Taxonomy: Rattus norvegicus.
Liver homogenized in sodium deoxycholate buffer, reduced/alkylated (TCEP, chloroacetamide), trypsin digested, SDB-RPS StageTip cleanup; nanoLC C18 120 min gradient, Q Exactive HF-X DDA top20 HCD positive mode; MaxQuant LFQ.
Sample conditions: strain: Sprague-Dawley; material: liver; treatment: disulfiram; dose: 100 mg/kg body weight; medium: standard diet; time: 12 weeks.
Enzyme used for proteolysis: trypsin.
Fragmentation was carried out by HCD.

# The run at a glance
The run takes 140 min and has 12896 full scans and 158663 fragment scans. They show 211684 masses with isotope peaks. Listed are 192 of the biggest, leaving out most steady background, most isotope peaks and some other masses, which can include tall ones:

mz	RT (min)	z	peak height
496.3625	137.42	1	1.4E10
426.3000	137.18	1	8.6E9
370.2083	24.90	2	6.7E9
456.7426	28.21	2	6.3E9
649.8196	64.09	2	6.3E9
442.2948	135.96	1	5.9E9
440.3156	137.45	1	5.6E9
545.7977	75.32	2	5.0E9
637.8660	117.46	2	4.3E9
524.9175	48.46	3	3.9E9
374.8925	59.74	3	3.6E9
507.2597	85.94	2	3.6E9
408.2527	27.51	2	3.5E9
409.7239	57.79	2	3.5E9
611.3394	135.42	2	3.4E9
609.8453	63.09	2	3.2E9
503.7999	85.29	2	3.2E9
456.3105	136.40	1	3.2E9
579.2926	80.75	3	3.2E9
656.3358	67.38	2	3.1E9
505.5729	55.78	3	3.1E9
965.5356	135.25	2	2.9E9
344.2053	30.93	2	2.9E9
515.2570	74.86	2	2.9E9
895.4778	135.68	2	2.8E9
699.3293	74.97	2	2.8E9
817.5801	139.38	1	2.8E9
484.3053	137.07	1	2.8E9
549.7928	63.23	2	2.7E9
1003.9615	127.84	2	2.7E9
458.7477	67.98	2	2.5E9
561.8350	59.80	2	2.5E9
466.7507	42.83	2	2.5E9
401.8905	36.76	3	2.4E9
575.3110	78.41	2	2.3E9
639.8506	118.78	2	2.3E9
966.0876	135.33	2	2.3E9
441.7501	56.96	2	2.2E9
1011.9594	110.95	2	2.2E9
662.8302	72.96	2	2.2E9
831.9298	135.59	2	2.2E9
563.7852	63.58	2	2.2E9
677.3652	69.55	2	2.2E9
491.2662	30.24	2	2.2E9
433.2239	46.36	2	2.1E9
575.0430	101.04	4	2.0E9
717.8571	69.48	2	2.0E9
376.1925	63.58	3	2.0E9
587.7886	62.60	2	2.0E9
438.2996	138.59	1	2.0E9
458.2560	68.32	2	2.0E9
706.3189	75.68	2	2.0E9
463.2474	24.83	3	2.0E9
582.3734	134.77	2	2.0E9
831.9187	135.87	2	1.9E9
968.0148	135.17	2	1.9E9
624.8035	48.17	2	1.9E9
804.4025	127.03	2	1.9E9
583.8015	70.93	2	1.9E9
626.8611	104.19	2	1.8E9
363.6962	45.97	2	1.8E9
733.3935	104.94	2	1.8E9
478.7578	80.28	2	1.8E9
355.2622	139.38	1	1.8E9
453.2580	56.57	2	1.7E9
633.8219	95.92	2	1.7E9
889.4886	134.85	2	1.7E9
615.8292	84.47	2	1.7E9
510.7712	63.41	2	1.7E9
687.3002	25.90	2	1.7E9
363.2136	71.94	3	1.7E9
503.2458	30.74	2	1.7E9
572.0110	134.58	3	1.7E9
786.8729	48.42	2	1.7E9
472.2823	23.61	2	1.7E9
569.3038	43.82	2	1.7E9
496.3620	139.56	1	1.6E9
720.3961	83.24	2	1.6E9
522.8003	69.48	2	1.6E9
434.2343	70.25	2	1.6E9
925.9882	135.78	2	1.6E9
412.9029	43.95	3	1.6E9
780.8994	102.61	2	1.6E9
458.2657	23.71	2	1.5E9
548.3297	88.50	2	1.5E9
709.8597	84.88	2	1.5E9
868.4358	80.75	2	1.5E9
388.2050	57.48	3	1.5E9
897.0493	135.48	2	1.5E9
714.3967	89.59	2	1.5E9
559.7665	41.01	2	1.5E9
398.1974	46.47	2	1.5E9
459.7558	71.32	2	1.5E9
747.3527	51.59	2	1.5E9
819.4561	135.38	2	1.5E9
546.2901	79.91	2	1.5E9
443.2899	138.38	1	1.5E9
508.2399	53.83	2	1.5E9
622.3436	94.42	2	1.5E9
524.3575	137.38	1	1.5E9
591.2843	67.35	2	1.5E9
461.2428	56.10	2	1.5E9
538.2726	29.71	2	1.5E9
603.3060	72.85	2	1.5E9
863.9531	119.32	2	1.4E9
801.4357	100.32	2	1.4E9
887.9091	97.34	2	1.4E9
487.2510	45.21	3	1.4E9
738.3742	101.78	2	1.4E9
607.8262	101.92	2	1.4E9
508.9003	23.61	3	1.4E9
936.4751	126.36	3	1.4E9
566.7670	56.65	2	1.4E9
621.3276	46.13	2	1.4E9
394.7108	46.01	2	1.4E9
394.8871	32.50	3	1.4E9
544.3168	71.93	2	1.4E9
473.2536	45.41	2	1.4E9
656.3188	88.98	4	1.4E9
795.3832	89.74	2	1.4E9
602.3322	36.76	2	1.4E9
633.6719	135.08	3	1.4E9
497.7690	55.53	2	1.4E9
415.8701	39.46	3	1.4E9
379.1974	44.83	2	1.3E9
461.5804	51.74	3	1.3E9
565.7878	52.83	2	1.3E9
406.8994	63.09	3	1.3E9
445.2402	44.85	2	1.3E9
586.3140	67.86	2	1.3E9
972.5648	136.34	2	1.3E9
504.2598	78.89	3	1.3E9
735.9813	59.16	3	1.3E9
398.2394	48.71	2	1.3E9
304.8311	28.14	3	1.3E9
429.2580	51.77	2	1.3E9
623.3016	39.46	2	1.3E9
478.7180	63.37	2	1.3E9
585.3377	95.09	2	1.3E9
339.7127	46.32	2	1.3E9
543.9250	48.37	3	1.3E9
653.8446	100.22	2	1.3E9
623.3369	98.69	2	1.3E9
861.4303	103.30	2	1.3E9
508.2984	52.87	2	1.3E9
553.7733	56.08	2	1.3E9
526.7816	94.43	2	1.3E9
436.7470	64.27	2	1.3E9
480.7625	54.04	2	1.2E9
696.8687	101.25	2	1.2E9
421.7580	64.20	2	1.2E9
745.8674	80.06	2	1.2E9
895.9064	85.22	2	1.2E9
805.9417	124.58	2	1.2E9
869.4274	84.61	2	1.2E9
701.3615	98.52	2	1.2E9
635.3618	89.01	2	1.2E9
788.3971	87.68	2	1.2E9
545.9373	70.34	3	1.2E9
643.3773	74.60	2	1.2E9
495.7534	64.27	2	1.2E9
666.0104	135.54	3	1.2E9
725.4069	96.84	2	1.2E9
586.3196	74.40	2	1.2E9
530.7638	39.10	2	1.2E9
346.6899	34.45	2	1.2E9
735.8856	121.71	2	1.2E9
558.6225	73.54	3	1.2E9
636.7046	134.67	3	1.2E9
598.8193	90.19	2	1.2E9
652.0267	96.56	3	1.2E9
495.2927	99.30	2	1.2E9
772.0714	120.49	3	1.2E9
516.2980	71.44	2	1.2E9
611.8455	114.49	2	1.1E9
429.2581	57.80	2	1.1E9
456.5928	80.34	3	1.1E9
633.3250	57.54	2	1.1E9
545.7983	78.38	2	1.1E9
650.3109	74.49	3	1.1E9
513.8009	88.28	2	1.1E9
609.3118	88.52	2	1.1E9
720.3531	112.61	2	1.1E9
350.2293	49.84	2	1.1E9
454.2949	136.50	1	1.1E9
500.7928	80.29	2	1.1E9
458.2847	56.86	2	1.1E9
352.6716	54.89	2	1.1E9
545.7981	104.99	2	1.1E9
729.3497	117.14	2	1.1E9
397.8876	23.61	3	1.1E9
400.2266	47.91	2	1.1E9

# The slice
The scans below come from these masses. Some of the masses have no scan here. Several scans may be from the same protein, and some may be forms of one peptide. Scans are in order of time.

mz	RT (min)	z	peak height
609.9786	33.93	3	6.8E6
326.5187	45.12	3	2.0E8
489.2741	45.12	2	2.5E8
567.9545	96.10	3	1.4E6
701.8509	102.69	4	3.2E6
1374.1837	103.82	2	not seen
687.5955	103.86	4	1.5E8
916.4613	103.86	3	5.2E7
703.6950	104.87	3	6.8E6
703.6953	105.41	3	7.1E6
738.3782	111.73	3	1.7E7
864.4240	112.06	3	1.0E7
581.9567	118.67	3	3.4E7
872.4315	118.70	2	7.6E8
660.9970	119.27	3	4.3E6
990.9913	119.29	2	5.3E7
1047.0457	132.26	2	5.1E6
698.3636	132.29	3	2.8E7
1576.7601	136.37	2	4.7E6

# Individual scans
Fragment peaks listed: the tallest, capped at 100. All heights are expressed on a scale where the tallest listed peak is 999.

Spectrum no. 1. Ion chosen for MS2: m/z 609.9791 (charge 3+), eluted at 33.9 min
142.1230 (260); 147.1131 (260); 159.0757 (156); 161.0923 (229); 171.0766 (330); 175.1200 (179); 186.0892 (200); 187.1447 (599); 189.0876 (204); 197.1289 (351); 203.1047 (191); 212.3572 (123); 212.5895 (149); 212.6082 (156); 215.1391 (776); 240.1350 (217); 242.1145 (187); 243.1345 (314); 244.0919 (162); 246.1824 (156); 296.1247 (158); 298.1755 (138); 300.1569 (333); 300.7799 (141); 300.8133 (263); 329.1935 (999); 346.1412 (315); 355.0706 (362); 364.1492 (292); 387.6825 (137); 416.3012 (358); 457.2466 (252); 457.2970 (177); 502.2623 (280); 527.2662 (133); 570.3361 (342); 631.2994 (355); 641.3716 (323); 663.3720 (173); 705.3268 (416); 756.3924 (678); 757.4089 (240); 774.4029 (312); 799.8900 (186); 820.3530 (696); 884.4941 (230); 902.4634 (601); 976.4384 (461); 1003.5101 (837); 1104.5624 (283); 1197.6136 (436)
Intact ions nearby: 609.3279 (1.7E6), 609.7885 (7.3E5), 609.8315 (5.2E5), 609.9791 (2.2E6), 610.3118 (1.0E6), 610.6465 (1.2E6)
Peptide call: KTSANEPSEKDALQPGR
Estimated confidence: 99%
Source protein: Fructose-1,6-bisphosphatase 1 (Fbp1, P19112)
Fragment annotation: {"y1": 175.1200, "b3-NH3": 300.1569, "y3": 329.1935, "y4": 457.2466, "b5": 502.2623, "y5": 570.3361, "b6": 631.2994, "y6": 641.3716, "y7": 756.3924, "y15 2+": 799.8900, "y8": 884.4941, "y11": 1197.6136}

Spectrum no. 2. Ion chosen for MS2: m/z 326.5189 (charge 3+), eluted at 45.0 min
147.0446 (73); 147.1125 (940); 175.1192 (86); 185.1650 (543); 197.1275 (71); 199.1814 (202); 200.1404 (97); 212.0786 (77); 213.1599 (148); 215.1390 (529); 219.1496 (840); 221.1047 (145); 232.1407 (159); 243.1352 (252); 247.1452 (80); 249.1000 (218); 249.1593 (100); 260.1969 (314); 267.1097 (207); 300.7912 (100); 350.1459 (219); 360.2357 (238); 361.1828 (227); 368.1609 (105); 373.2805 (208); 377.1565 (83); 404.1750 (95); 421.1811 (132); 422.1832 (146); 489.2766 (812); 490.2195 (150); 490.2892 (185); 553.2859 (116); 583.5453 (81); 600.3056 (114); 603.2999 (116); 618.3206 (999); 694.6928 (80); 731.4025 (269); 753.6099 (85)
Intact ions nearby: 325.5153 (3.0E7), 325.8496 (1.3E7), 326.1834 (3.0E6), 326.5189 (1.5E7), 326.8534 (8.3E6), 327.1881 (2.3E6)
Peptide call: FVLEEGRK
Estimated confidence: 95%
Source protein: Fructose-1,6-bisphosphatase 1 (Fbp1, P19112)
Fragment annotation: {"y1": 147.1125, "int(VL-CO)": 185.1650, "int(VL)": 213.1599, "int(LE-CO)": 215.1390, "a2": 219.1496, "int(LE)": 243.1352, "b2": 247.1452, "y3": 360.2357, "b4": 489.2766, "b5-H2O": 600.3056, "b5": 618.3206, "y6": 731.4025}

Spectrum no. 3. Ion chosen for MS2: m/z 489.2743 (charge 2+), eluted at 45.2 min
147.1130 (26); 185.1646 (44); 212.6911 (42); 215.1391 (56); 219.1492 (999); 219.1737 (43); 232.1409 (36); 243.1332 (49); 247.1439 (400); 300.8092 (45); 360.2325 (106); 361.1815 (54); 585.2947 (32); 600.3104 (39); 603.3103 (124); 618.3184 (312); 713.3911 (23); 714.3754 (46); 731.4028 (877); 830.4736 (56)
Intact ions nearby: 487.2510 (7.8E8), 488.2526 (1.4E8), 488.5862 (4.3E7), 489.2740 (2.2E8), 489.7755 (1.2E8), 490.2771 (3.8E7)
Same neutral mass as scan 2, in a different charge state and at about the same time. The peaks in common include that scan's b2, b5, y1 and y6.
Peptide call: FVLEEGRK
Estimated confidence: 99%
Source protein: Fructose-1,6-bisphosphatase 1 (Fbp1, P19112)
Fragment annotation: {"y1": 147.1130, "int(LE-CO)": 215.1391, "a2": 219.1492, "int(LE)": 243.1332, "b2": 247.1439, "b3": 360.2325, "b5-H2O": 600.3104, "b5": 618.3184, "y6-H2O": 713.3911, "y6-NH3": 714.3754, "y6": 731.4028, "y7": 830.4736}

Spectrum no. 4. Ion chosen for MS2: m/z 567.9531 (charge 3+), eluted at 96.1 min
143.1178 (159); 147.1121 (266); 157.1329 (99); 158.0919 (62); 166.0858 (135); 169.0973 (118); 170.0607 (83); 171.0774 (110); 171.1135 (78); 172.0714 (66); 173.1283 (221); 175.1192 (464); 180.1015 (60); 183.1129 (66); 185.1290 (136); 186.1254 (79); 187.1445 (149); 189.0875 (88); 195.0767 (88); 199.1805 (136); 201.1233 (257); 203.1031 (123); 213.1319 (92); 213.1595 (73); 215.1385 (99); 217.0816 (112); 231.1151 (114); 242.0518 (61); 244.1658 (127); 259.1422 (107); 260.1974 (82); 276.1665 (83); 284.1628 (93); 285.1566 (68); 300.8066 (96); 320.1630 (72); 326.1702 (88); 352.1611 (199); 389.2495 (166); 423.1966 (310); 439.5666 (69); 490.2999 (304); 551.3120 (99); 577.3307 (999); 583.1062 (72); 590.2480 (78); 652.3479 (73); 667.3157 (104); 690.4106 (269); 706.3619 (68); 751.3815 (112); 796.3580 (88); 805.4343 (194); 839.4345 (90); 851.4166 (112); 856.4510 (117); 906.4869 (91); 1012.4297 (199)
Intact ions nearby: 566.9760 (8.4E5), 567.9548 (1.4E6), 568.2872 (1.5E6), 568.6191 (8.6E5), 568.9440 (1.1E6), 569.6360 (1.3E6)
Peptide call: VDHAPFETDISTLTR
Estimated confidence: 99%
Source protein: Fructose-1,6-bisphosphatase 1 (Fbp1, P19112)
Fragment annotation: {"y1-NH3": 158.0919, "int(AP)": 169.0973, "int(ST-H2O)": 171.0774, "int(IS-CO)": 173.1283, "y1": 175.1192, "int(IS-H2O)": 183.1129, "y3-H2O 2+": 186.1254, "int(TL-CO)": 187.1445, "int(ST)": 189.0875, "int(IS)": 201.1233, "int(TL)": 215.1385, "int(TD)": 217.0816, "y2-NH3": 259.1422, "y2": 276.1665, "b3": 352.1611, "y3": 389.2495, "b4": 423.1966, "y4": 490.2999, "y5": 577.3307, "int(PFETD)": 590.2480, "b6": 667.3157, "y6": 690.4106, "b7": 796.3580, "y7": 805.4343, "y8": 906.4869, "b9": 1012.4297}

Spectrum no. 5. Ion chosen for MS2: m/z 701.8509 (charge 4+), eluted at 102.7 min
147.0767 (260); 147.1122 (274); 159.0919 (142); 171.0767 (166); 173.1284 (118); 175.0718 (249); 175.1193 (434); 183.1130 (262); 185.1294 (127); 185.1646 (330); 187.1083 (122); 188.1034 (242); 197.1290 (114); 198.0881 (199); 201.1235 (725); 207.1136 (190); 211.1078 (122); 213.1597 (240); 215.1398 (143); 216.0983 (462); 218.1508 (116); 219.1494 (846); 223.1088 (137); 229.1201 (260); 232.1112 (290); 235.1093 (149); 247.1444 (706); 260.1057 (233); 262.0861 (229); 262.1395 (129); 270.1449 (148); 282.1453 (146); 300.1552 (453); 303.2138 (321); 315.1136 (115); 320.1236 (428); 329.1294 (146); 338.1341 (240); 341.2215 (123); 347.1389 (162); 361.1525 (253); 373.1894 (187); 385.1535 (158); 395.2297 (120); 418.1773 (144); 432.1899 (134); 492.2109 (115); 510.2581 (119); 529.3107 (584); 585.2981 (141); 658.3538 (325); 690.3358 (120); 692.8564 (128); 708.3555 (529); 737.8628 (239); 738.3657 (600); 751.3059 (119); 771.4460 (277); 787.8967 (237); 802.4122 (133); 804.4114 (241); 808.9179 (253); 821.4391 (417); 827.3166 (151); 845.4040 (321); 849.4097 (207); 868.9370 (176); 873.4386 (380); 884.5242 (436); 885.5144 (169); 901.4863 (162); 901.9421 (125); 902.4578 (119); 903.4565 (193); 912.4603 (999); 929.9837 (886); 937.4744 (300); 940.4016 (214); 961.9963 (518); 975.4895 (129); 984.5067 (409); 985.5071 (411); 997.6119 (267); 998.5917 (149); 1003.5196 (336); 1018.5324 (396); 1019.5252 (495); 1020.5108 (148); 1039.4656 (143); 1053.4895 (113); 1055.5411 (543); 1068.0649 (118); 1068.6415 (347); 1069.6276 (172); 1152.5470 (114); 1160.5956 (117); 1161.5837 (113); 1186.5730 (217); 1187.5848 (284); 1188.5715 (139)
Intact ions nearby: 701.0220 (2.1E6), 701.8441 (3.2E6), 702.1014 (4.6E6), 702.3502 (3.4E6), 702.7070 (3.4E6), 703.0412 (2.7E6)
Peptide call: SSYATC[Carbamidomethyl]VLVSEEDTH[Carbamidomethyl]AIIIEPEKR
Estimated confidence: 65%
Alternative assignments: SSYATC[Carbamidomethyl]VLVSEE[Carbamidomethyl]DTHAIIIEPEKR 5%
The doubt is over which residue is modified.
Source protein: Fructose-1,6-bisphosphatase 1 (Fbp1, P19112), if the peptide is right
Fragment annotation for the first candidate: {"a2": 147.0767, "b2": 175.0718, "y1": 175.1193, "y2": 303.2138, "b3-H2O": 320.1236, "b3": 338.1341, "int(TC[Carbamidomethyl]V)": 361.1525, "int(C[Carbamidomethyl]VL)": 373.1894, "int(ATC[Carbamidomethyl]V)": 432.1899, "b5-H2O": 492.2109, "y4": 529.3107, "y5": 658.3538, "b7-H2O": 751.3059, "y6": 771.4460, "y13 2+": 804.4114, "y14 2+": 868.9370, "y7": 884.5242, "y15-H2O 2+": 903.4565, "y15 2+": 912.4603, "y16 2+": 961.9963, "y8": 997.6119, "y17 2+": 1018.5324, "y18 2+": 1068.0649, "y9": 1068.6415}

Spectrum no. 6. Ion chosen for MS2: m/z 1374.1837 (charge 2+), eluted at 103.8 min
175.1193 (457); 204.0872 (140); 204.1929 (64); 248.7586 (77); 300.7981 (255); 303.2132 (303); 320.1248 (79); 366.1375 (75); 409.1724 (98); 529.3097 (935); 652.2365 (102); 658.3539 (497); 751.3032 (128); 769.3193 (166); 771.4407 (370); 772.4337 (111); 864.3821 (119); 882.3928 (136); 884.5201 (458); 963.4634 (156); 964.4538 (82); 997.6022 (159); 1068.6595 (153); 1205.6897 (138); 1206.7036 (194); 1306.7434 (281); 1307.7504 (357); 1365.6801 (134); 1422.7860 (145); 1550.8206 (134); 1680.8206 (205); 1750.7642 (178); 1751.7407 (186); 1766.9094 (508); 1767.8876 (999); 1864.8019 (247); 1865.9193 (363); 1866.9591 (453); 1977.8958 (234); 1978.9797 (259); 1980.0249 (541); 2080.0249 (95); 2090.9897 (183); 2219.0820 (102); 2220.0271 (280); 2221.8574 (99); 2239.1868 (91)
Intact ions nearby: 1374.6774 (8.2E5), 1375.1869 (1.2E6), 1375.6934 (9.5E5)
Peptide call: SSYATC[Carbamidomethyl]VLVSEEDTHAIIIEPEKR
Estimated confidence: 99%
Source protein: Fructose-1,6-bisphosphatase 1 (Fbp1, P19112)
Fragment annotation: {"y1": 175.1193, "y2": 303.2132, "b3-H2O": 320.1248, "b4": 409.1724, "y4": 529.3097, "b6-H2O": 652.2365, "y5": 658.3539, "b7-H2O": 751.3032, "b7": 769.3193, "y6": 771.4407, "b8-H2O": 864.3821, "b8": 882.3928, "y7": 884.5201, "b9-H2O": 963.4634, "y8": 997.6022, "y9": 1068.6595, "y10": 1205.6897, "y10 isotope": 1206.7036, "y11": 1306.7434, "y11 isotope": 1307.7504, "prec-NH3 2+": 1365.6801, "y13": 1550.8206, "b16": 1750.7642, "y15": 1766.9094, "b20": 2219.0820}

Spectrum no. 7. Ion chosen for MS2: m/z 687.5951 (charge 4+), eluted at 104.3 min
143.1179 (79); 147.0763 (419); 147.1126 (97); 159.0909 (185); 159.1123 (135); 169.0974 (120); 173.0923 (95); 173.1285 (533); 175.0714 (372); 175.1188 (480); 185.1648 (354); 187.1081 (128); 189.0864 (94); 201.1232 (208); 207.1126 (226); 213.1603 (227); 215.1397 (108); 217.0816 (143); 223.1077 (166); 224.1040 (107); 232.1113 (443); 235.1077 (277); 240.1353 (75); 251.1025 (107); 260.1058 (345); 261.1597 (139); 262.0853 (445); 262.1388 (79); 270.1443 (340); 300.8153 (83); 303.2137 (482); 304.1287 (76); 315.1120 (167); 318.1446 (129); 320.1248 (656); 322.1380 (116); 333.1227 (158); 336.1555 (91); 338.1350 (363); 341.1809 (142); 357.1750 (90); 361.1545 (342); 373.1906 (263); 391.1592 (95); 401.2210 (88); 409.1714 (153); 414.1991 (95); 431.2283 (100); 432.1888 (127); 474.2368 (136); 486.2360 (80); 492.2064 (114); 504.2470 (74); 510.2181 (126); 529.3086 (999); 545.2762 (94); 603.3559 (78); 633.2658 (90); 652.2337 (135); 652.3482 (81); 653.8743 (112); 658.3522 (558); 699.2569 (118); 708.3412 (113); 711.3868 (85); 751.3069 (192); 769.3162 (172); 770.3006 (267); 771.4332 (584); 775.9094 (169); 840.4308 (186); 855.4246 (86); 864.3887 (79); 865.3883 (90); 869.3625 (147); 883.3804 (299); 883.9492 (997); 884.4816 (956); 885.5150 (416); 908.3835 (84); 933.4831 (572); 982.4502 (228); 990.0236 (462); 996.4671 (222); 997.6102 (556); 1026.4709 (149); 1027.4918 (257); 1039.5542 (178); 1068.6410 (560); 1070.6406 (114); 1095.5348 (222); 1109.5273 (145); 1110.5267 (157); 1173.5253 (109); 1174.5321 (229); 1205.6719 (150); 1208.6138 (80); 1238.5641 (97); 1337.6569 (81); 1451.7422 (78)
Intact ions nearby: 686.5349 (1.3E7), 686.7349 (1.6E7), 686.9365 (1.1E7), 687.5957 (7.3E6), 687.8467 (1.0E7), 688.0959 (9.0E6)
Same neutral mass as scan 6, at another charge and at about the same time. Shared peaks include scan 6's b7, y1, y2, y4, y5, y6, y8 and y9.
Peptide call: SSYATC[Carbamidomethyl]VLVSEEDTHAIIIEPEKR
Estimated confidence: 99%
Source protein: Fructose-1,6-bisphosphatase 1 (Fbp1, P19112)
Fragment annotation: {"a2": 147.0763, "int(VS-CO)": 159.1123, "int(VS-H2O)": 169.0974, "int(AT)": 173.0923, "b2": 175.0714, "y1": 175.1188, "int(VL-CO)": 185.1648, "int(VS)": 187.1081, "int(SE-CO)": 189.0864, "int(YA-CO)": 207.1126, "int(VL)": 213.1603, "int(SE)": 217.0816, "int(SY-CO)": 223.1077, "int(C[Carbamidomethyl]V-CO)": 232.1113, "int(YA)": 235.1077, "int(SY)": 251.1025, "int(C[Carbamidomethyl]V)": 260.1058, "int(TC[Carbamidomethyl])": 262.0853, "y2": 303.2137, "int(SYA-H2O)": 304.1287, "int(ATC[Carbamidomethyl]-H2O)": 315.1120, "int(YAT-H2O)": 318.1446, "b3-H2O": 320.1248, "int(SYA)": 322.1380, "int(ATC[Carbamidomethyl])": 333.1227, "int(YAT)": 336.1555, "b3": 338.1350, "int(TC[Carbamidomethyl]V)": 361.1545, "int(C[Carbamidomethyl]VL)": 373.1906, "b4-H2O": 391.1592, "b4": 409.1714, "int(ATC[Carbamidomethyl]V)": 432.1888, "int(TC[Carbamidomethyl]VL)": 474.2368, "b5-H2O": 492.2064, "b5": 510.2181, "y4": 529.3086, "y10 2+": 603.3559, "b6-H2O": 652.2337, "y11 2+": 653.8743, "y5": 658.3522, "y12 2+": 711.3868, "b7-H2O": 751.3069, "b7": 769.3162, "y6": 771.4332, "y13 2+": 775.9094, "y14 2+": 840.4308, "b8-H2O": 864.3887, "y15 2+": 883.9492, "y16 2+": 933.4831, "y17 2+": 990.0236, "y8": 997.6102, "y18 2+": 1039.5542, "y9": 1068.6410}

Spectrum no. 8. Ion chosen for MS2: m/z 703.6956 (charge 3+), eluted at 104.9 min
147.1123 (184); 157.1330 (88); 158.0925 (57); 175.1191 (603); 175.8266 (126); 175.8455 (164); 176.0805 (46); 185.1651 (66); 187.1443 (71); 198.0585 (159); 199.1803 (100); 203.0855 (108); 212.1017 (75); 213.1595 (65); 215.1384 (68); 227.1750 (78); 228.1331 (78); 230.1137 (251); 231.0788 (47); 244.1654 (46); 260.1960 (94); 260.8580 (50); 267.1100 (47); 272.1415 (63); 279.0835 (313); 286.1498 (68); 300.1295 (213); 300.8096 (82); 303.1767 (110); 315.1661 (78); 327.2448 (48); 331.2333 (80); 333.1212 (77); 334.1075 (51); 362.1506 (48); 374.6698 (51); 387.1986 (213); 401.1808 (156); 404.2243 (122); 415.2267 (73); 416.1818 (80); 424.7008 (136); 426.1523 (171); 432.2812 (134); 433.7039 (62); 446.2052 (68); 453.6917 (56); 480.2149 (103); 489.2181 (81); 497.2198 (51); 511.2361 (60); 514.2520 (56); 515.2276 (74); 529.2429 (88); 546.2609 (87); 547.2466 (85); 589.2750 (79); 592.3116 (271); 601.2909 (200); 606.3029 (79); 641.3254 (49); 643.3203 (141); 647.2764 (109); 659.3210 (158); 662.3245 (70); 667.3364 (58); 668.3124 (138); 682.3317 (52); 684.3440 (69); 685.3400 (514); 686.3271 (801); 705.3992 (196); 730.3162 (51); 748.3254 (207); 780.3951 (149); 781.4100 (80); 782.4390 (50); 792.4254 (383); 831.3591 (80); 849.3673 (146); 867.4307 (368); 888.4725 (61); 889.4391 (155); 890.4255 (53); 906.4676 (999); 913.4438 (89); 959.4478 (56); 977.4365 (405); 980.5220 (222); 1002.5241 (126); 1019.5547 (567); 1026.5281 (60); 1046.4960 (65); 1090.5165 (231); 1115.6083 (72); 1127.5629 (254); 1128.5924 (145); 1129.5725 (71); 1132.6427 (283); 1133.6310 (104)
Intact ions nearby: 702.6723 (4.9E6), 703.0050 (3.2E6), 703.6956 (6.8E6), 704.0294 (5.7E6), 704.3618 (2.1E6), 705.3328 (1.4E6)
Peptide call: KAGGTGEM[Oxidation]TQLLNSLC[Carbamidomethyl]TAIK
Estimated confidence: 99%
Source protein: Fructose-1,6-bisphosphatase 1 (Fbp1, P19112)
Fragment annotation: {"y1": 147.1123, "y2": 260.1960, "int(LNS)": 315.1661, "y3": 331.2333, "int(C[Carbamidomethyl]TA)": 333.1212, "int(GEM[Oxidation])": 334.1075, "b8 2+": 374.6698, "b5": 415.2267, "b9-H2O 2+": 416.1818, "y4": 432.2812, "int(LC[Carbamidomethyl]TA)": 446.2052, "b10-H2O 2+": 480.2149, "b10 2+": 489.2181, "y5": 592.3116, "b7": 601.2909, "b13 2+": 659.3210, "y6": 705.3992, "b8-H2O": 730.3162, "b8": 748.3254, "y7": 792.4254, "b9-H2O": 831.3591, "b9": 849.3673, "y8-NH3": 889.4391, "y8": 906.4676, "b10": 977.4365, "y9-NH3": 1002.5241, "y9": 1019.5547, "b11": 1090.5165, "y10-NH3": 1115.6083, "y10": 1132.6427}

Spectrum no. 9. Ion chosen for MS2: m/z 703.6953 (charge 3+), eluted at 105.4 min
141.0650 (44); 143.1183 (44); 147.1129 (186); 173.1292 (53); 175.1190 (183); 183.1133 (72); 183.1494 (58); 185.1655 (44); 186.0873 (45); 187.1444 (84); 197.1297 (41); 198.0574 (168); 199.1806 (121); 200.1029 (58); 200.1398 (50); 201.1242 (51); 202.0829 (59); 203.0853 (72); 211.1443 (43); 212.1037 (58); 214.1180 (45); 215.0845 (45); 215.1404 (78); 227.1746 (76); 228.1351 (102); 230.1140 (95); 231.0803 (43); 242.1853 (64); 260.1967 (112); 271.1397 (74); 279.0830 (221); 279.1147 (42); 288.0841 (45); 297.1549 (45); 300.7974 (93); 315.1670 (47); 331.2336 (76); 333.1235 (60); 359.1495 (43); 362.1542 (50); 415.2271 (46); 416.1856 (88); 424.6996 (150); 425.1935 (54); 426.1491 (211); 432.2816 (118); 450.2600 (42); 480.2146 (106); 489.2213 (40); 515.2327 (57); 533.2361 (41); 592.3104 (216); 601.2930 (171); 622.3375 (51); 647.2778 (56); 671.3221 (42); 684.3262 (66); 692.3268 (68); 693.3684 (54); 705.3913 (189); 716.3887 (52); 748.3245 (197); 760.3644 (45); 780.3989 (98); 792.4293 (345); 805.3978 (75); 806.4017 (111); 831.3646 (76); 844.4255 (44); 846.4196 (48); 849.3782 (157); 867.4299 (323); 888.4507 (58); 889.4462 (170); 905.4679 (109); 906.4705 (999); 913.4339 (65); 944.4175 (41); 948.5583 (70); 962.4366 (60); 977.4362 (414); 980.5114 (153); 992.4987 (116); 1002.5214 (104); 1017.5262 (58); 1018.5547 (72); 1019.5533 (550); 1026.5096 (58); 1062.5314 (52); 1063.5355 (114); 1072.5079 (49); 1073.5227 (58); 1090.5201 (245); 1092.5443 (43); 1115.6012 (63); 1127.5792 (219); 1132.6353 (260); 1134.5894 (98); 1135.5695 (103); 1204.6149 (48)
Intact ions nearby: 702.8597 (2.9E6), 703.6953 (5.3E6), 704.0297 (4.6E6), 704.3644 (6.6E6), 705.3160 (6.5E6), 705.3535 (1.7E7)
The same precursor as scan 8. The peaks in common include scan 8's y3, y4, y5, y6, y7, y8, y9 and y10.
Peptide call: KAGGTGEM[Oxidation]TQLLNSLC[Carbamidomethyl]TAIK
Estimated confidence: 99%
Source protein: Fructose-1,6-bisphosphatase 1 (Fbp1, P19112)
Fragment annotation: {"y1": 147.1129, "int(SL-CO)": 173.1292, "b2-NH3": 183.1133, "int(AGG)": 186.0873, "int(LL-CO)": 199.1806, "b2": 200.1398, "int(SL)": 201.1242, "int(NS)": 202.0829, "int(TQ-H2O)": 212.1037, "int(LL)": 227.1746, "int(LN)": 228.1351, "int(TQ)": 230.1140, "y2-H2O": 242.1853, "y2": 260.1967, "b4-NH3": 297.1549, "int(LNS)": 315.1670, "y3": 331.2336, "int(C[Carbamidomethyl]TA)": 333.1235, "b5": 415.2271, "b9-H2O 2+": 416.1856, "b9 2+": 425.1935, "y4": 432.2816, "b10-H2O 2+": 480.2146, "b10 2+": 489.2213, "y5": 592.3104, "b7": 601.2930, "y11-NH3 2+": 622.3375, "b8-CH4SO": 684.3262, "y6": 705.3913, "b8": 748.3245, "y7": 792.4293, "b9-H2O": 831.3646, "b9": 849.3782, "y8-NH3": 889.4462, "y8": 906.4705, "b10-CH4SO": 913.4339, "b10": 977.4362, "y9-NH3": 1002.5214, "y9": 1019.5533, "b11-H2O": 1072.5079, "b11": 1090.5201, "y10": 1132.6353}

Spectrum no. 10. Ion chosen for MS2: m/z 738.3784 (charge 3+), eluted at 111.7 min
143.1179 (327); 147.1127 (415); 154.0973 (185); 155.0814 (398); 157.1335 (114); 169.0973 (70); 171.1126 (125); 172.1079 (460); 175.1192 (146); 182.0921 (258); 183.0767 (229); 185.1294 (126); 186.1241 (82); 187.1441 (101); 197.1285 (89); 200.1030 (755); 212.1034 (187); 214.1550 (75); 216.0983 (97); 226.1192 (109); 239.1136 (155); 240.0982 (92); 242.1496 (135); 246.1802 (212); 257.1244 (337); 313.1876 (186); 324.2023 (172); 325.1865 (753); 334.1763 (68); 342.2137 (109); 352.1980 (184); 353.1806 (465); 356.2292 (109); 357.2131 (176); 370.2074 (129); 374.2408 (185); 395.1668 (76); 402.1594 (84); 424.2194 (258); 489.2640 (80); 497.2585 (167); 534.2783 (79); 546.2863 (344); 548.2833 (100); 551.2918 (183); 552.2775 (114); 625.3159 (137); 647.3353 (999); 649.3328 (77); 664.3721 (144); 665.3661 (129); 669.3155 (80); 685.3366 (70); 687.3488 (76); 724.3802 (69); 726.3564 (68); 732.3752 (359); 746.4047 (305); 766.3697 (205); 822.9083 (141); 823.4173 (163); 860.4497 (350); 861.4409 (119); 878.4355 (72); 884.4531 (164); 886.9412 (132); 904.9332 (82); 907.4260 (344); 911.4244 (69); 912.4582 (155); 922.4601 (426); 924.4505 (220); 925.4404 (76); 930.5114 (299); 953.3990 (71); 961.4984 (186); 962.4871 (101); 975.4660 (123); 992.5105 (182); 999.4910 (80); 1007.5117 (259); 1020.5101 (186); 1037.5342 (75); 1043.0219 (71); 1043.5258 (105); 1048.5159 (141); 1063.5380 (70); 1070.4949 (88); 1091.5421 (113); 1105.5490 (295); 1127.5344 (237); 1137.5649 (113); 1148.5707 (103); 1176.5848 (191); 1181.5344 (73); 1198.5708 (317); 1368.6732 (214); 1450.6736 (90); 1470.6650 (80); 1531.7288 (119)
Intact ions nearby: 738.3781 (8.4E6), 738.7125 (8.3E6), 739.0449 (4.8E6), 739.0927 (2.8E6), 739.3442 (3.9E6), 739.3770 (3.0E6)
Peptide call: no confident match

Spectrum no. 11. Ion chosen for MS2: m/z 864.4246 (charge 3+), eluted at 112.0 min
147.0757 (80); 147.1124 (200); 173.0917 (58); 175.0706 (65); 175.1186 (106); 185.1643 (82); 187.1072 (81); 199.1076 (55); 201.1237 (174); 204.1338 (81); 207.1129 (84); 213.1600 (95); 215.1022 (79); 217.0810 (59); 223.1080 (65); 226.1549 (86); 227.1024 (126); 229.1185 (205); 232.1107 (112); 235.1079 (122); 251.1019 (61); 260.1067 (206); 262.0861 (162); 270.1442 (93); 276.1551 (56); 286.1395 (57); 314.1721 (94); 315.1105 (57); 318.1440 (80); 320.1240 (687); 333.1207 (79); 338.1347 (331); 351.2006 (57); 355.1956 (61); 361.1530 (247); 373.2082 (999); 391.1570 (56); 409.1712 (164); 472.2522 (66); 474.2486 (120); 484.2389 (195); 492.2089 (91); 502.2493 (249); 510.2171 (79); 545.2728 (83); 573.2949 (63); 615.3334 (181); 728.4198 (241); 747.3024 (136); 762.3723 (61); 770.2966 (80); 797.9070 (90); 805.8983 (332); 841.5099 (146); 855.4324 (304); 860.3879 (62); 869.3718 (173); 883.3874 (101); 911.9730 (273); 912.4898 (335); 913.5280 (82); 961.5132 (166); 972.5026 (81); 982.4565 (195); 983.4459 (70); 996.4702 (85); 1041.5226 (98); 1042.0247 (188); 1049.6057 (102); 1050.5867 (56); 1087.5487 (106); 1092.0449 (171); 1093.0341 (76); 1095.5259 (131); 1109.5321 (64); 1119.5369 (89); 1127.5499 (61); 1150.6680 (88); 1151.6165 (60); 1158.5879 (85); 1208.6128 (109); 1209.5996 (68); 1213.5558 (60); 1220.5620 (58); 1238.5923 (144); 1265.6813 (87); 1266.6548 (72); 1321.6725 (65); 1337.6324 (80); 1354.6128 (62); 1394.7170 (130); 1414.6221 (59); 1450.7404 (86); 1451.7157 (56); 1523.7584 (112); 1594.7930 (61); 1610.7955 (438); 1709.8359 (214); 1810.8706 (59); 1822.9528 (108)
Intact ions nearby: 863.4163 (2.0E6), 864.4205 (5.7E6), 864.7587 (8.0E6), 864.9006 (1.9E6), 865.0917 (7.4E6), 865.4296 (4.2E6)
Against scan 7, the neutral mass is about 156.10 Da lighter. Shared peaks include scan 7's b2, b3, b4 and b5. Shifted by that mass: that scan's y2 to 147.1124 (y1 here), y4 to 373.2082 (y3 here), y5 to 502.2493 (y4 here), y6 to 615.3334 (y5 here), y8 to 841.5099 (y7 here).
Peptide call: SSYATC[Carbamidomethyl]VLVSEEDTHAIIIEPEK
Estimated confidence: 99%
Source protein: Fructose-1,6-bisphosphatase 1 (Fbp1, P19112)
Fragment annotation: {"a2": 147.0757, "y1": 147.1124, "int(AT)": 173.0917, "b2": 175.0706, "int(VL-CO)": 185.1643, "y3 2+": 187.1072, "int(EP-CO)": 199.1076, "int(YA-CO)": 207.1129, "int(VL)": 213.1600, "int(SE)": 217.0810, "int(SY-CO)": 223.1080, "int(EP)": 227.1024, "int(C[Carbamidomethyl]V-CO)": 232.1107, "int(YA)": 235.1079, "int(SY)": 251.1019, "int(C[Carbamidomethyl]V)": 260.1067, "int(TC[Carbamidomethyl])": 262.0861, "y2": 276.1551, "int(ATC[Carbamidomethyl]-H2O)": 315.1105, "b3-H2O": 320.1240, "int(ATC[Carbamidomethyl])": 333.1207, "b3": 338.1347, "y3-H2O": 355.1956, "int(TC[Carbamidomethyl]V)": 361.1530, "y3": 373.2082, "b4-H2O": 391.1570, "b4": 409.1712, "y4-H2O": 484.2389, "b5-H2O": 492.2089, "y4": 502.2493, "b5": 510.2171, "y5": 615.3334, "y6": 728.4198, "y13 2+": 762.3723, "y14 2+": 805.8983, "y7": 841.5099, "y15 2+": 855.4324, "y16 2+": 911.9730, "y17 2+": 961.5132, "y18 2+": 1041.5226, "y18 2+ isotope": 1042.0247, "y9": 1049.6057, "y19 2+": 1092.0449, "y11": 1265.6813, "y12": 1394.7170, "y13": 1523.7584, "y14": 1610.7955, "y15": 1709.8359, "y16": 1822.9528}

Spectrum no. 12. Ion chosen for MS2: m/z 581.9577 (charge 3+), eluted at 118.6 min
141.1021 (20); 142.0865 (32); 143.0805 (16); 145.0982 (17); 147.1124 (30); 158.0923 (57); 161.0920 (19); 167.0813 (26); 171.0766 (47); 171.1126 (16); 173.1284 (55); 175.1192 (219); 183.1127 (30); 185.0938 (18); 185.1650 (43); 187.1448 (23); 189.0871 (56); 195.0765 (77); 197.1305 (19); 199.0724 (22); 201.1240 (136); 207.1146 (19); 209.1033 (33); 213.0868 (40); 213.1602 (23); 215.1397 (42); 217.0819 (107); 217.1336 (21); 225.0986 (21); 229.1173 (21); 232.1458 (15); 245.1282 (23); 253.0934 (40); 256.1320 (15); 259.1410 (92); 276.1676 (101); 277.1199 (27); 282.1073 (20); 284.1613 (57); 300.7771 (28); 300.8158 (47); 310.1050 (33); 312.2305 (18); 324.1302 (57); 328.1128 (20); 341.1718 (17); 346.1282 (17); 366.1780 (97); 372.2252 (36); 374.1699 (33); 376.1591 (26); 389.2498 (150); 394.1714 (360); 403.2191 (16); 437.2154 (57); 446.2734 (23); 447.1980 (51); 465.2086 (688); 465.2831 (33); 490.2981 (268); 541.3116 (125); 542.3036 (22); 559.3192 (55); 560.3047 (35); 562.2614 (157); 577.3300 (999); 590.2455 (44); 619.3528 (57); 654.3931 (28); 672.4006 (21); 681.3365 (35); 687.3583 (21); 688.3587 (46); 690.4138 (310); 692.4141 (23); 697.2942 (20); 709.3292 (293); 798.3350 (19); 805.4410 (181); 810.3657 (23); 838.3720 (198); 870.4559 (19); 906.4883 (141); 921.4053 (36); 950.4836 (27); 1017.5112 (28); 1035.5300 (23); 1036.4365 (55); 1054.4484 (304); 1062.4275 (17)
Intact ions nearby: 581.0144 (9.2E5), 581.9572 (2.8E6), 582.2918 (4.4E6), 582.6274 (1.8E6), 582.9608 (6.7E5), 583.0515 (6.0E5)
Compared with scan 4, this peptide measures about 42.01 Da heavier. Shared peaks include that scan's y1, y2, y3, y4, y5, y6, y7 and y8. Shifted by that mass: that scan's b3 to 394.1714, b4 to 465.2086, b6 to 709.3292, b7 to 838.3720, b9 to 1054.4484.
Peptide call: [Acetyl]-VDHAPFETDISTLTR
Estimated confidence: 99%
Source protein: Fructose-1,6-bisphosphatase 1 (Fbp1, P19112)
Fragment annotation: {"b1": 142.0865, "y1-NH3": 158.0923, "int(ST-CO)": 161.0920, "int(ST-H2O)": 171.0766, "int(IS-CO)": 173.1284, "y1": 175.1192, "int(IS-H2O)": 183.1127, "int(TL-CO)": 187.1448, "int(ST)": 189.0871, "int(TD-H2O)": 199.0724, "int(IS)": 201.1240, "int(HA)": 209.1033, "int(TL)": 215.1397, "int(TD)": 217.0819, "int(PF-CO)": 217.1336, "int(DH-CO)": 225.0986, "a2": 229.1173, "int(PF)": 245.1282, "int(DH)": 253.0934, "y2-NH3": 259.1410, "y2": 276.1676, "int(FE)": 277.1199, "int(DHA)": 324.1302, "a3": 366.1780, "y3-NH3": 372.2252, "int(PFE)": 374.1699, "b3-H2O": 376.1591, "y3": 389.2498, "b3": 394.1714, "int(STLT)": 403.2191, "a4": 437.2154, "b4-H2O": 447.1980, "b4": 465.2086, "y4": 490.2981, "y5-H2O": 559.3192, "y5-NH3": 560.3047, "b5": 562.2614, "y5": 577.3300, "int(PFETD)": 590.2455, "y6-H2O": 672.4006, "a6": 681.3365, "y6": 690.4138, "b6": 709.3292, "y7": 805.4410, "b7": 838.3720, "y8": 906.4883, "b8-H2O": 921.4053, "y9-H2O": 1017.5112, "y9": 1035.5300, "b9-H2O": 1036.4365, "b9": 1054.4484}

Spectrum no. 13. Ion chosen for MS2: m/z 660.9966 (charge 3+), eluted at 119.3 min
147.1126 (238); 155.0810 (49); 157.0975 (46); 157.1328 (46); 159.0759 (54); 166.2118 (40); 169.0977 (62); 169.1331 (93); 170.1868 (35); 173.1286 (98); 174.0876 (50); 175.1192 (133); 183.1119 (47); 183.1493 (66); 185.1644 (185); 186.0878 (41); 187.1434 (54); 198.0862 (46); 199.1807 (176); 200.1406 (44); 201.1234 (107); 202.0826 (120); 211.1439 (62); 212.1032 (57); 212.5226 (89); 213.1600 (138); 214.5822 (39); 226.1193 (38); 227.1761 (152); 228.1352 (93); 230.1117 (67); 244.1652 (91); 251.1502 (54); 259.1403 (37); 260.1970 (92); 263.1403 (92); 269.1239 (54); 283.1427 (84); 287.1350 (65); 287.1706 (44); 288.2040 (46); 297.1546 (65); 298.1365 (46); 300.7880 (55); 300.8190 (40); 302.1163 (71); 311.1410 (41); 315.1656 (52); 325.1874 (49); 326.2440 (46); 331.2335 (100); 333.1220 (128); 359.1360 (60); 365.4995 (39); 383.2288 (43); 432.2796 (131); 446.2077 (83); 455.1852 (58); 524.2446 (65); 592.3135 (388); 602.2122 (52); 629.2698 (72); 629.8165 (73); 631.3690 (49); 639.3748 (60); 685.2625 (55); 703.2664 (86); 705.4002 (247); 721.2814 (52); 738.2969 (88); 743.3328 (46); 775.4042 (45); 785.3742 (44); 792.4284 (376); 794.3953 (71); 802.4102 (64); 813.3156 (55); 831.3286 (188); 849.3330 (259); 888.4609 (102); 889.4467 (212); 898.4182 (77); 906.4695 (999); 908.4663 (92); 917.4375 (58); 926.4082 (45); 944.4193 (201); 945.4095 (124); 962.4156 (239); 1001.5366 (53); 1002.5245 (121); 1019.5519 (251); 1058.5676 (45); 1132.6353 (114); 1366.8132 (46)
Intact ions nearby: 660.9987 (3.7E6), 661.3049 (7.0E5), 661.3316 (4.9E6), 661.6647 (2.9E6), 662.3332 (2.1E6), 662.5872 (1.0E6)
Against scan 9, the neutral mass is about 128.10 Da lighter. The peaks in common include that scan's y3, y4, y5, y6, y7, y8, y9 and y10. Moved by the same mass: that scan's b5 to 287.1350 (b4 here), b9 to 721.2814 (b8 here), b10 to 849.3330 (b9 here), b11 to 962.4156 (b10 here).
Peptide call: AGGTGEM[Oxidation]TQLLNSLC[Carbamidomethyl]TAIK
Estimated confidence: 99%
Source protein: Fructose-1,6-bisphosphatase 1 (Fbp1, P19112)
Fragment annotation: {"y1": 147.1126, "int(GT)": 159.0759, "int(SL-CO)": 173.1286, "int(NS-CO)": 174.0876, "int(SL-H2O)": 183.1119, "b3": 186.0878, "int(LL-CO)": 199.1807, "int(LN-CO)": 200.1406, "int(SL)": 201.1234, "int(NS)": 202.0826, "int(TQ-H2O)": 212.1032, "int(LL)": 227.1761, "int(LN)": 228.1352, "int(TQ)": 230.1117, "a4": 259.1403, "y2": 260.1970, "b4-H2O": 269.1239, "b4": 287.1350, "int(LNS-H2O)": 297.1546, "int(LNS)": 315.1656, "y3": 331.2335, "int(C[Carbamidomethyl]TA)": 333.1220, "y4": 432.2796, "int(LC[Carbamidomethyl]TA)": 446.2077, "b6-H2O": 455.1852, "y5": 592.3135, "b8-H2O": 703.2664, "y6": 705.4002, "b8": 721.2814, "y7-NH3": 775.4042, "y7": 792.4284, "b9-H2O": 831.3286, "b9": 849.3330, "y8-H2O": 888.4609, "y8-NH3": 889.4467, "y8": 906.4695, "b10-H2O": 944.4193, "b10-NH3": 945.4095, "b10": 962.4156, "y9-H2O": 1001.5366, "y9-NH3": 1002.5245, "y9": 1019.5519, "y10": 1132.6353}

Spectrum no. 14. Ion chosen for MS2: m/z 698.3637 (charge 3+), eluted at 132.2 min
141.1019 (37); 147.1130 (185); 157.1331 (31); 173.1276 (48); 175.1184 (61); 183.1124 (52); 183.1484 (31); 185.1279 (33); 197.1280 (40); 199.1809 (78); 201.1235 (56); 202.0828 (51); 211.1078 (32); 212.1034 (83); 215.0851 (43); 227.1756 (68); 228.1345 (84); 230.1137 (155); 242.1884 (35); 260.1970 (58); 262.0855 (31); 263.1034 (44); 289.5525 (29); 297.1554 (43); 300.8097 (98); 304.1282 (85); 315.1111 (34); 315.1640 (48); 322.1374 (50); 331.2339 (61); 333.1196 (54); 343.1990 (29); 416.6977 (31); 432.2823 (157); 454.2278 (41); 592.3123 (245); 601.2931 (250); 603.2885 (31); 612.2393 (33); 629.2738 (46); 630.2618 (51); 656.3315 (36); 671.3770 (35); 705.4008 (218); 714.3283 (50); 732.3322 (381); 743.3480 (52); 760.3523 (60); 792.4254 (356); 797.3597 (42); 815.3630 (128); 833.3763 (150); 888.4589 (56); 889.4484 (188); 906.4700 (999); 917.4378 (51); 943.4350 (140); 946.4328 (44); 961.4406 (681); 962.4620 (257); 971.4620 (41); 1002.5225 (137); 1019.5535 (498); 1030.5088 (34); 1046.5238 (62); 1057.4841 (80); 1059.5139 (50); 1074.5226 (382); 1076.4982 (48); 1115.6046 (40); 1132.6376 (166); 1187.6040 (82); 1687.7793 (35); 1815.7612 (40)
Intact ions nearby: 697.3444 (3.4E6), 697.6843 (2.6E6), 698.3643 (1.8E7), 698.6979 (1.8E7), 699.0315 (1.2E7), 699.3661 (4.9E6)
Relative to scan 9, the neutral mass is about 15.99 Da lighter. The peaks in common include that scan's y3, y4, y5, y6, y7, y8, y9 and y10. Shifted by that mass: that scan's b8 to 732.3322, b9 to 833.3763, b10 to 961.4406, b11 to 1074.5226.
Peptide call: KAGGTGEMTQLLNSLC[Carbamidomethyl]TAIK
Estimated confidence: 99%
Source protein: Fructose-1,6-bisphosphatase 1 (Fbp1, P19112)
Fragment annotation: {"y1": 147.1130, "int(AI-CO)": 157.1331, "int(SL-CO)": 173.1276, "b2-NH3": 183.1124, "int(AI)": 185.1279, "int(LL-CO)": 199.1809, "int(SL)": 201.1235, "int(NS)": 202.0828, "int(TQ-H2O)": 212.1034, "int(LL)": 227.1756, "int(LN)": 228.1345, "int(TQ)": 230.1137, "y2": 260.1970, "int(C[Carbamidomethyl]T)": 262.0855, "b4-NH3": 297.1554, "int(C[Carbamidomethyl]TA-H2O)": 315.1111, "int(LNS)": 315.1640, "y3": 331.2339, "int(C[Carbamidomethyl]TA)": 333.1196, "int(TQL)": 343.1990, "y4": 432.2823, "y5": 592.3123, "b7": 601.2931, "y6": 705.4008, "b8-H2O": 714.3283, "b8": 732.3322, "y7": 792.4254, "b9-H2O": 815.3630, "b9": 833.3763, "y8-H2O": 888.4589, "y8-NH3": 889.4484, "y8": 906.4700, "b18 2+": 917.4378, "b10-H2O": 943.4350, "b10": 961.4406, "y9-NH3": 1002.5225, "y9": 1019.5535, "a11": 1046.5238, "b11": 1074.5226, "y10-NH3": 1115.6046, "y10": 1132.6376, "b12": 1187.6040}

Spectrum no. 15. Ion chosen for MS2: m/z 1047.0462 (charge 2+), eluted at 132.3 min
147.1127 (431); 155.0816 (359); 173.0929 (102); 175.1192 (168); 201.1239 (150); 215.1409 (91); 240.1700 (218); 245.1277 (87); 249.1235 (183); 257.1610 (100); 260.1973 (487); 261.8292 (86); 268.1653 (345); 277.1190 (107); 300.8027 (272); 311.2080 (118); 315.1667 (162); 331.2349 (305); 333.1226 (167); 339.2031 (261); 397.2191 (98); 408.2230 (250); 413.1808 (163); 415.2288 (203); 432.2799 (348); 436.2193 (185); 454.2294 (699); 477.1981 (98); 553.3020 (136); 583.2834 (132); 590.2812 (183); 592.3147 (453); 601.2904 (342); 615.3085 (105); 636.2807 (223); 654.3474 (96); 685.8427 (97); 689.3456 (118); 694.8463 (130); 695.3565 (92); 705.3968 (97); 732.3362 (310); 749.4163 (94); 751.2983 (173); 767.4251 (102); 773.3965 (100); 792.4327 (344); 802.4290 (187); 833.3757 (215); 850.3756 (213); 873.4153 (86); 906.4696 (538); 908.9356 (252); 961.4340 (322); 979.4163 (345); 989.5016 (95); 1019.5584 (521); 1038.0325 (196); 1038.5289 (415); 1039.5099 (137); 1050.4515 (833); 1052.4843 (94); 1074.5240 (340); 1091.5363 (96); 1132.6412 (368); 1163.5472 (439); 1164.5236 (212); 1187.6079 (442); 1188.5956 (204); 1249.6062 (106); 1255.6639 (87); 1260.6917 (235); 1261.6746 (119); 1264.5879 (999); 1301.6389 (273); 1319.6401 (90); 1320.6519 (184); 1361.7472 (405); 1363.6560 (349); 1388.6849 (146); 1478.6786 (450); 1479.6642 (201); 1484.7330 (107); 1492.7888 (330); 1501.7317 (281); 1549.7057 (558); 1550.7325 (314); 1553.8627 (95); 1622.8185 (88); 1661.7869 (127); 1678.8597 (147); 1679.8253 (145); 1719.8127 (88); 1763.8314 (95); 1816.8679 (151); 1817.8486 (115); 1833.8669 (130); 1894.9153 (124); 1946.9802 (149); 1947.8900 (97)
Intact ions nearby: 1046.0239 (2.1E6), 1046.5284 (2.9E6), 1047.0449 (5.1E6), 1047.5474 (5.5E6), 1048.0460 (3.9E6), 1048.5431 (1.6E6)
Same neutral mass as scan 14, in a different charge state and at about the same time. The peaks in common include scan 14's y3, y4, y5, y6, y7, y8, y9 and y10.
Peptide call: KAGGTGEMTQLLNSLC[Carbamidomethyl]TAIK
Estimated confidence: 90%
Source protein: Fructose-1,6-bisphosphatase 1 (Fbp1, P19112)
Fragment annotation: {"y1": 147.1127, "int(TA-H2O)": 155.0816, "int(TA)": 173.0929, "int(SL)": 201.1239, "b3": 257.1610, "y2": 260.1973, "int(LNS)": 315.1667, "y3": 331.2349, "int(C[Carbamidomethyl]TA)": 333.1226, "b5-H2O": 397.2191, "b5": 415.2288, "y4": 432.2799, "b7-H2O": 583.2834, "y5": 592.3147, "b7": 601.2904, "b14-H2O 2+": 685.8427, "b14 2+": 694.8463, "y6": 705.3968, "b8": 732.3362, "y7": 792.4327, "b9": 833.3757, "b17-NH3 2+": 873.4153, "y8": 906.4696, "b18-NH3 2+": 908.9356, "b10": 961.4340, "y9": 1019.5584, "prec-H2O 2+": 1038.0325, "prec-NH3 2+": 1038.5289, "b11": 1074.5240, "y10": 1132.6412, "b12": 1187.6079, "y11": 1260.6917, "b13": 1301.6389, "y12": 1361.7472, "b14": 1388.6849, "b15-NH3": 1484.7330, "y13": 1492.7888, "b16": 1661.7869, "y15": 1678.8597, "b18-NH3": 1816.8679, "b18": 1833.8669, "b19": 1946.9802}
Further peaks fit a co-eluting peptide: EFPGLADVTIAEVDC[Carbamidomethyl]TAER (2+), giving y1 175.1192, b2 277.1190, y5 636.2807, y7 850.3756, y8 979.4163, y9 1050.4515, y11 1264.5879, y12 1363.6560, y13 1478.6786, y16 1719.8127

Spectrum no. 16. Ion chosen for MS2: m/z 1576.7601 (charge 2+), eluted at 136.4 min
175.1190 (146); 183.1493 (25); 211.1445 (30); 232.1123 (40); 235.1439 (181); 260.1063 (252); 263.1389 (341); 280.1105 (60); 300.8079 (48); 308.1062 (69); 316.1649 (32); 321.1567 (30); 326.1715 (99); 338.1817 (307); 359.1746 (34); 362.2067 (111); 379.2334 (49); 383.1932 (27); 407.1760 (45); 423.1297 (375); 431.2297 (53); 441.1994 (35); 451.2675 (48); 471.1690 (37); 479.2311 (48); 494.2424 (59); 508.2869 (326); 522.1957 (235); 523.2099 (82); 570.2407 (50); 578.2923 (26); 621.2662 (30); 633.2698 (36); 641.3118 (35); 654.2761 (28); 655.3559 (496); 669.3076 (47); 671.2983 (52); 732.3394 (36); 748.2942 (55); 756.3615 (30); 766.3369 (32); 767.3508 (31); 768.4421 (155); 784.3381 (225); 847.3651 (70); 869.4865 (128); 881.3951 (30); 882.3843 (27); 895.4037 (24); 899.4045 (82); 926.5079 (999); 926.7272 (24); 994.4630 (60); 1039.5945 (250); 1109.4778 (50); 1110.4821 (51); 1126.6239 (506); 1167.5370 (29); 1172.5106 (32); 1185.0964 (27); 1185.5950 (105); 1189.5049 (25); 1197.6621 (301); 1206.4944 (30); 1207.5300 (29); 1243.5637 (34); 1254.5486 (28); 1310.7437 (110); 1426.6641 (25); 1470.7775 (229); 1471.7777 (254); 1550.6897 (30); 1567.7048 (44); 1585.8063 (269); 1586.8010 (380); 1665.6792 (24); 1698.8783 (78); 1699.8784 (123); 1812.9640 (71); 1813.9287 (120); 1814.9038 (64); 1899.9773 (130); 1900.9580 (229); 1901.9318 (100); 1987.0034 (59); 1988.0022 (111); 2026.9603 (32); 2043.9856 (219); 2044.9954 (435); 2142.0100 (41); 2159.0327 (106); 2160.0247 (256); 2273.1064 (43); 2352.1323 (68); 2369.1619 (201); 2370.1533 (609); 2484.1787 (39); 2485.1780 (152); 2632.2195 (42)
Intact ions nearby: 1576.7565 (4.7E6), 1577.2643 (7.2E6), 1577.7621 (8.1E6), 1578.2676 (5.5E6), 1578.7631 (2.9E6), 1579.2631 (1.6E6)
Peptide call: YVVC[Carbamidomethyl]FDPLDGSSNIDC[Carbamidomethyl]LASIGTIFGIYR
Estimated confidence: 99%
Source protein: Fructose-1,6-bisphosphatase 1 (Fbp1, P19112)
Fragment annotation: {"y1": 175.1190, "int(PL-CO)": 183.1493, "int(PL)": 211.1445, "int(VC[Carbamidomethyl]-CO)": 232.1123, "a2": 235.1439, "int(VC[Carbamidomethyl])": 260.1063, "b2": 263.1389, "int(C[Carbamidomethyl]F-CO)": 280.1105, "int(C[Carbamidomethyl]F)": 308.1062, "y2-NH3": 321.1567, "int(DPL)": 326.1715, "y2": 338.1817, "int(VVC[Carbamidomethyl])": 359.1746, "b3": 362.2067, "int(PLDG)": 383.1932, "int(VC[Carbamidomethyl]F)": 407.1760, "int(C[Carbamidomethyl]FD)": 423.1297, "int(DPLD)": 441.1994, "y3": 451.2675, "y4": 508.2869, "a5": 641.3118, "y5": 655.3559, "b5": 669.3076, "y6": 768.4421, "b6": 784.3381, "y7": 869.4865, "b7": 881.3951, "y8": 926.5079, "b8": 994.4630, "y9": 1039.5945, "b9": 1109.4778, "b9 isotope": 1110.4821, "y10": 1126.6239, "y22 2+": 1185.0964, "y11": 1197.6621, "y12": 1310.7437, "y13": 1470.7775, "y13 isotope": 1471.7777, "b14-NH3": 1550.6897, "b14": 1567.7048, "y14": 1585.8063, "y14 isotope": 1586.8010, "y15": 1698.8783, "y15 isotope": 1699.8784, "y17": 1899.9773, "y18": 1987.0034, "y18 isotope": 1988.0022, "y19-NH3": 2026.9603, "y19": 2043.9856, "y19 isotope": 2044.9954, "y20-NH3": 2142.0100, "y20": 2159.0327, "y20 isotope": 2160.0247, "y22-NH3": 2352.1323, "y22": 2369.1619, "y23": 2484.1787}

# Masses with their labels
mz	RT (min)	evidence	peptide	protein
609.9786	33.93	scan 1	KTSANEPSEKDALQPGR	Fbp1
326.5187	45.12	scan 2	FVLEEGRK	Fbp1
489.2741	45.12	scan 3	FVLEEGRK	Fbp1
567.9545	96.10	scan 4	VDHAPFETDISTLTR	Fbp1
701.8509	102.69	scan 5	SSYATC[Carbamidomethyl]VLVSEEDTH[Carbamidomethyl]AIIIEPEKR (uncertain)	Fbp1, if the peptide is right
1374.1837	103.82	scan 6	SSYATC[Carbamidomethyl]VLVSEEDTHAIIIEPEKR	Fbp1
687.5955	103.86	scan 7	SSYATC[Carbamidomethyl]VLVSEEDTHAIIIEPEKR	Fbp1
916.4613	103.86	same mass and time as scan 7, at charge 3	SSYATC[Carbamidomethyl]VLVSEEDTHAIIIEPEKR	Fbp1
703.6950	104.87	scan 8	KAGGTGEM[Oxidation]TQLLNSLC[Carbamidomethyl]TAIK	Fbp1
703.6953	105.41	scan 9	KAGGTGEM[Oxidation]TQLLNSLC[Carbamidomethyl]TAIK	Fbp1
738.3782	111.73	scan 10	unlabelled	-
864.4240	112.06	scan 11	SSYATC[Carbamidomethyl]VLVSEEDTHAIIIEPEK	Fbp1
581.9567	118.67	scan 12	[Acetyl]-VDHAPFETDISTLTR	Fbp1
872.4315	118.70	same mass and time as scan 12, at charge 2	[Acetyl]-VDHAPFETDISTLTR	Fbp1
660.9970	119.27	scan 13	AGGTGEM[Oxidation]TQLLNSLC[Carbamidomethyl]TAIK	Fbp1
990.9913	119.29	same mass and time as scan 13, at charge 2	AGGTGEM[Oxidation]TQLLNSLC[Carbamidomethyl]TAIK	Fbp1
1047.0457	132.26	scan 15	KAGGTGEMTQLLNSLC[Carbamidomethyl]TAIK	Fbp1
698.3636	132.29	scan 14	KAGGTGEMTQLLNSLC[Carbamidomethyl]TAIK	Fbp1
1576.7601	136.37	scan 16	YVVC[Carbamidomethyl]FDPLDGSSNIDC[Carbamidomethyl]LASIGTIFGIYR	Fbp1

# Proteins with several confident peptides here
- Scans 1, 2, 3, 4, 6, 7, 8, 9, 11, 12, 13, 14, 15 and 16: 8 peptides of Fructose-1,6-bisphosphatase 1 (Fbp1, P19112). These scans cover residues 2-43, 88-111 and 114-158 of its 363 residues. Scan 5 may belong here too.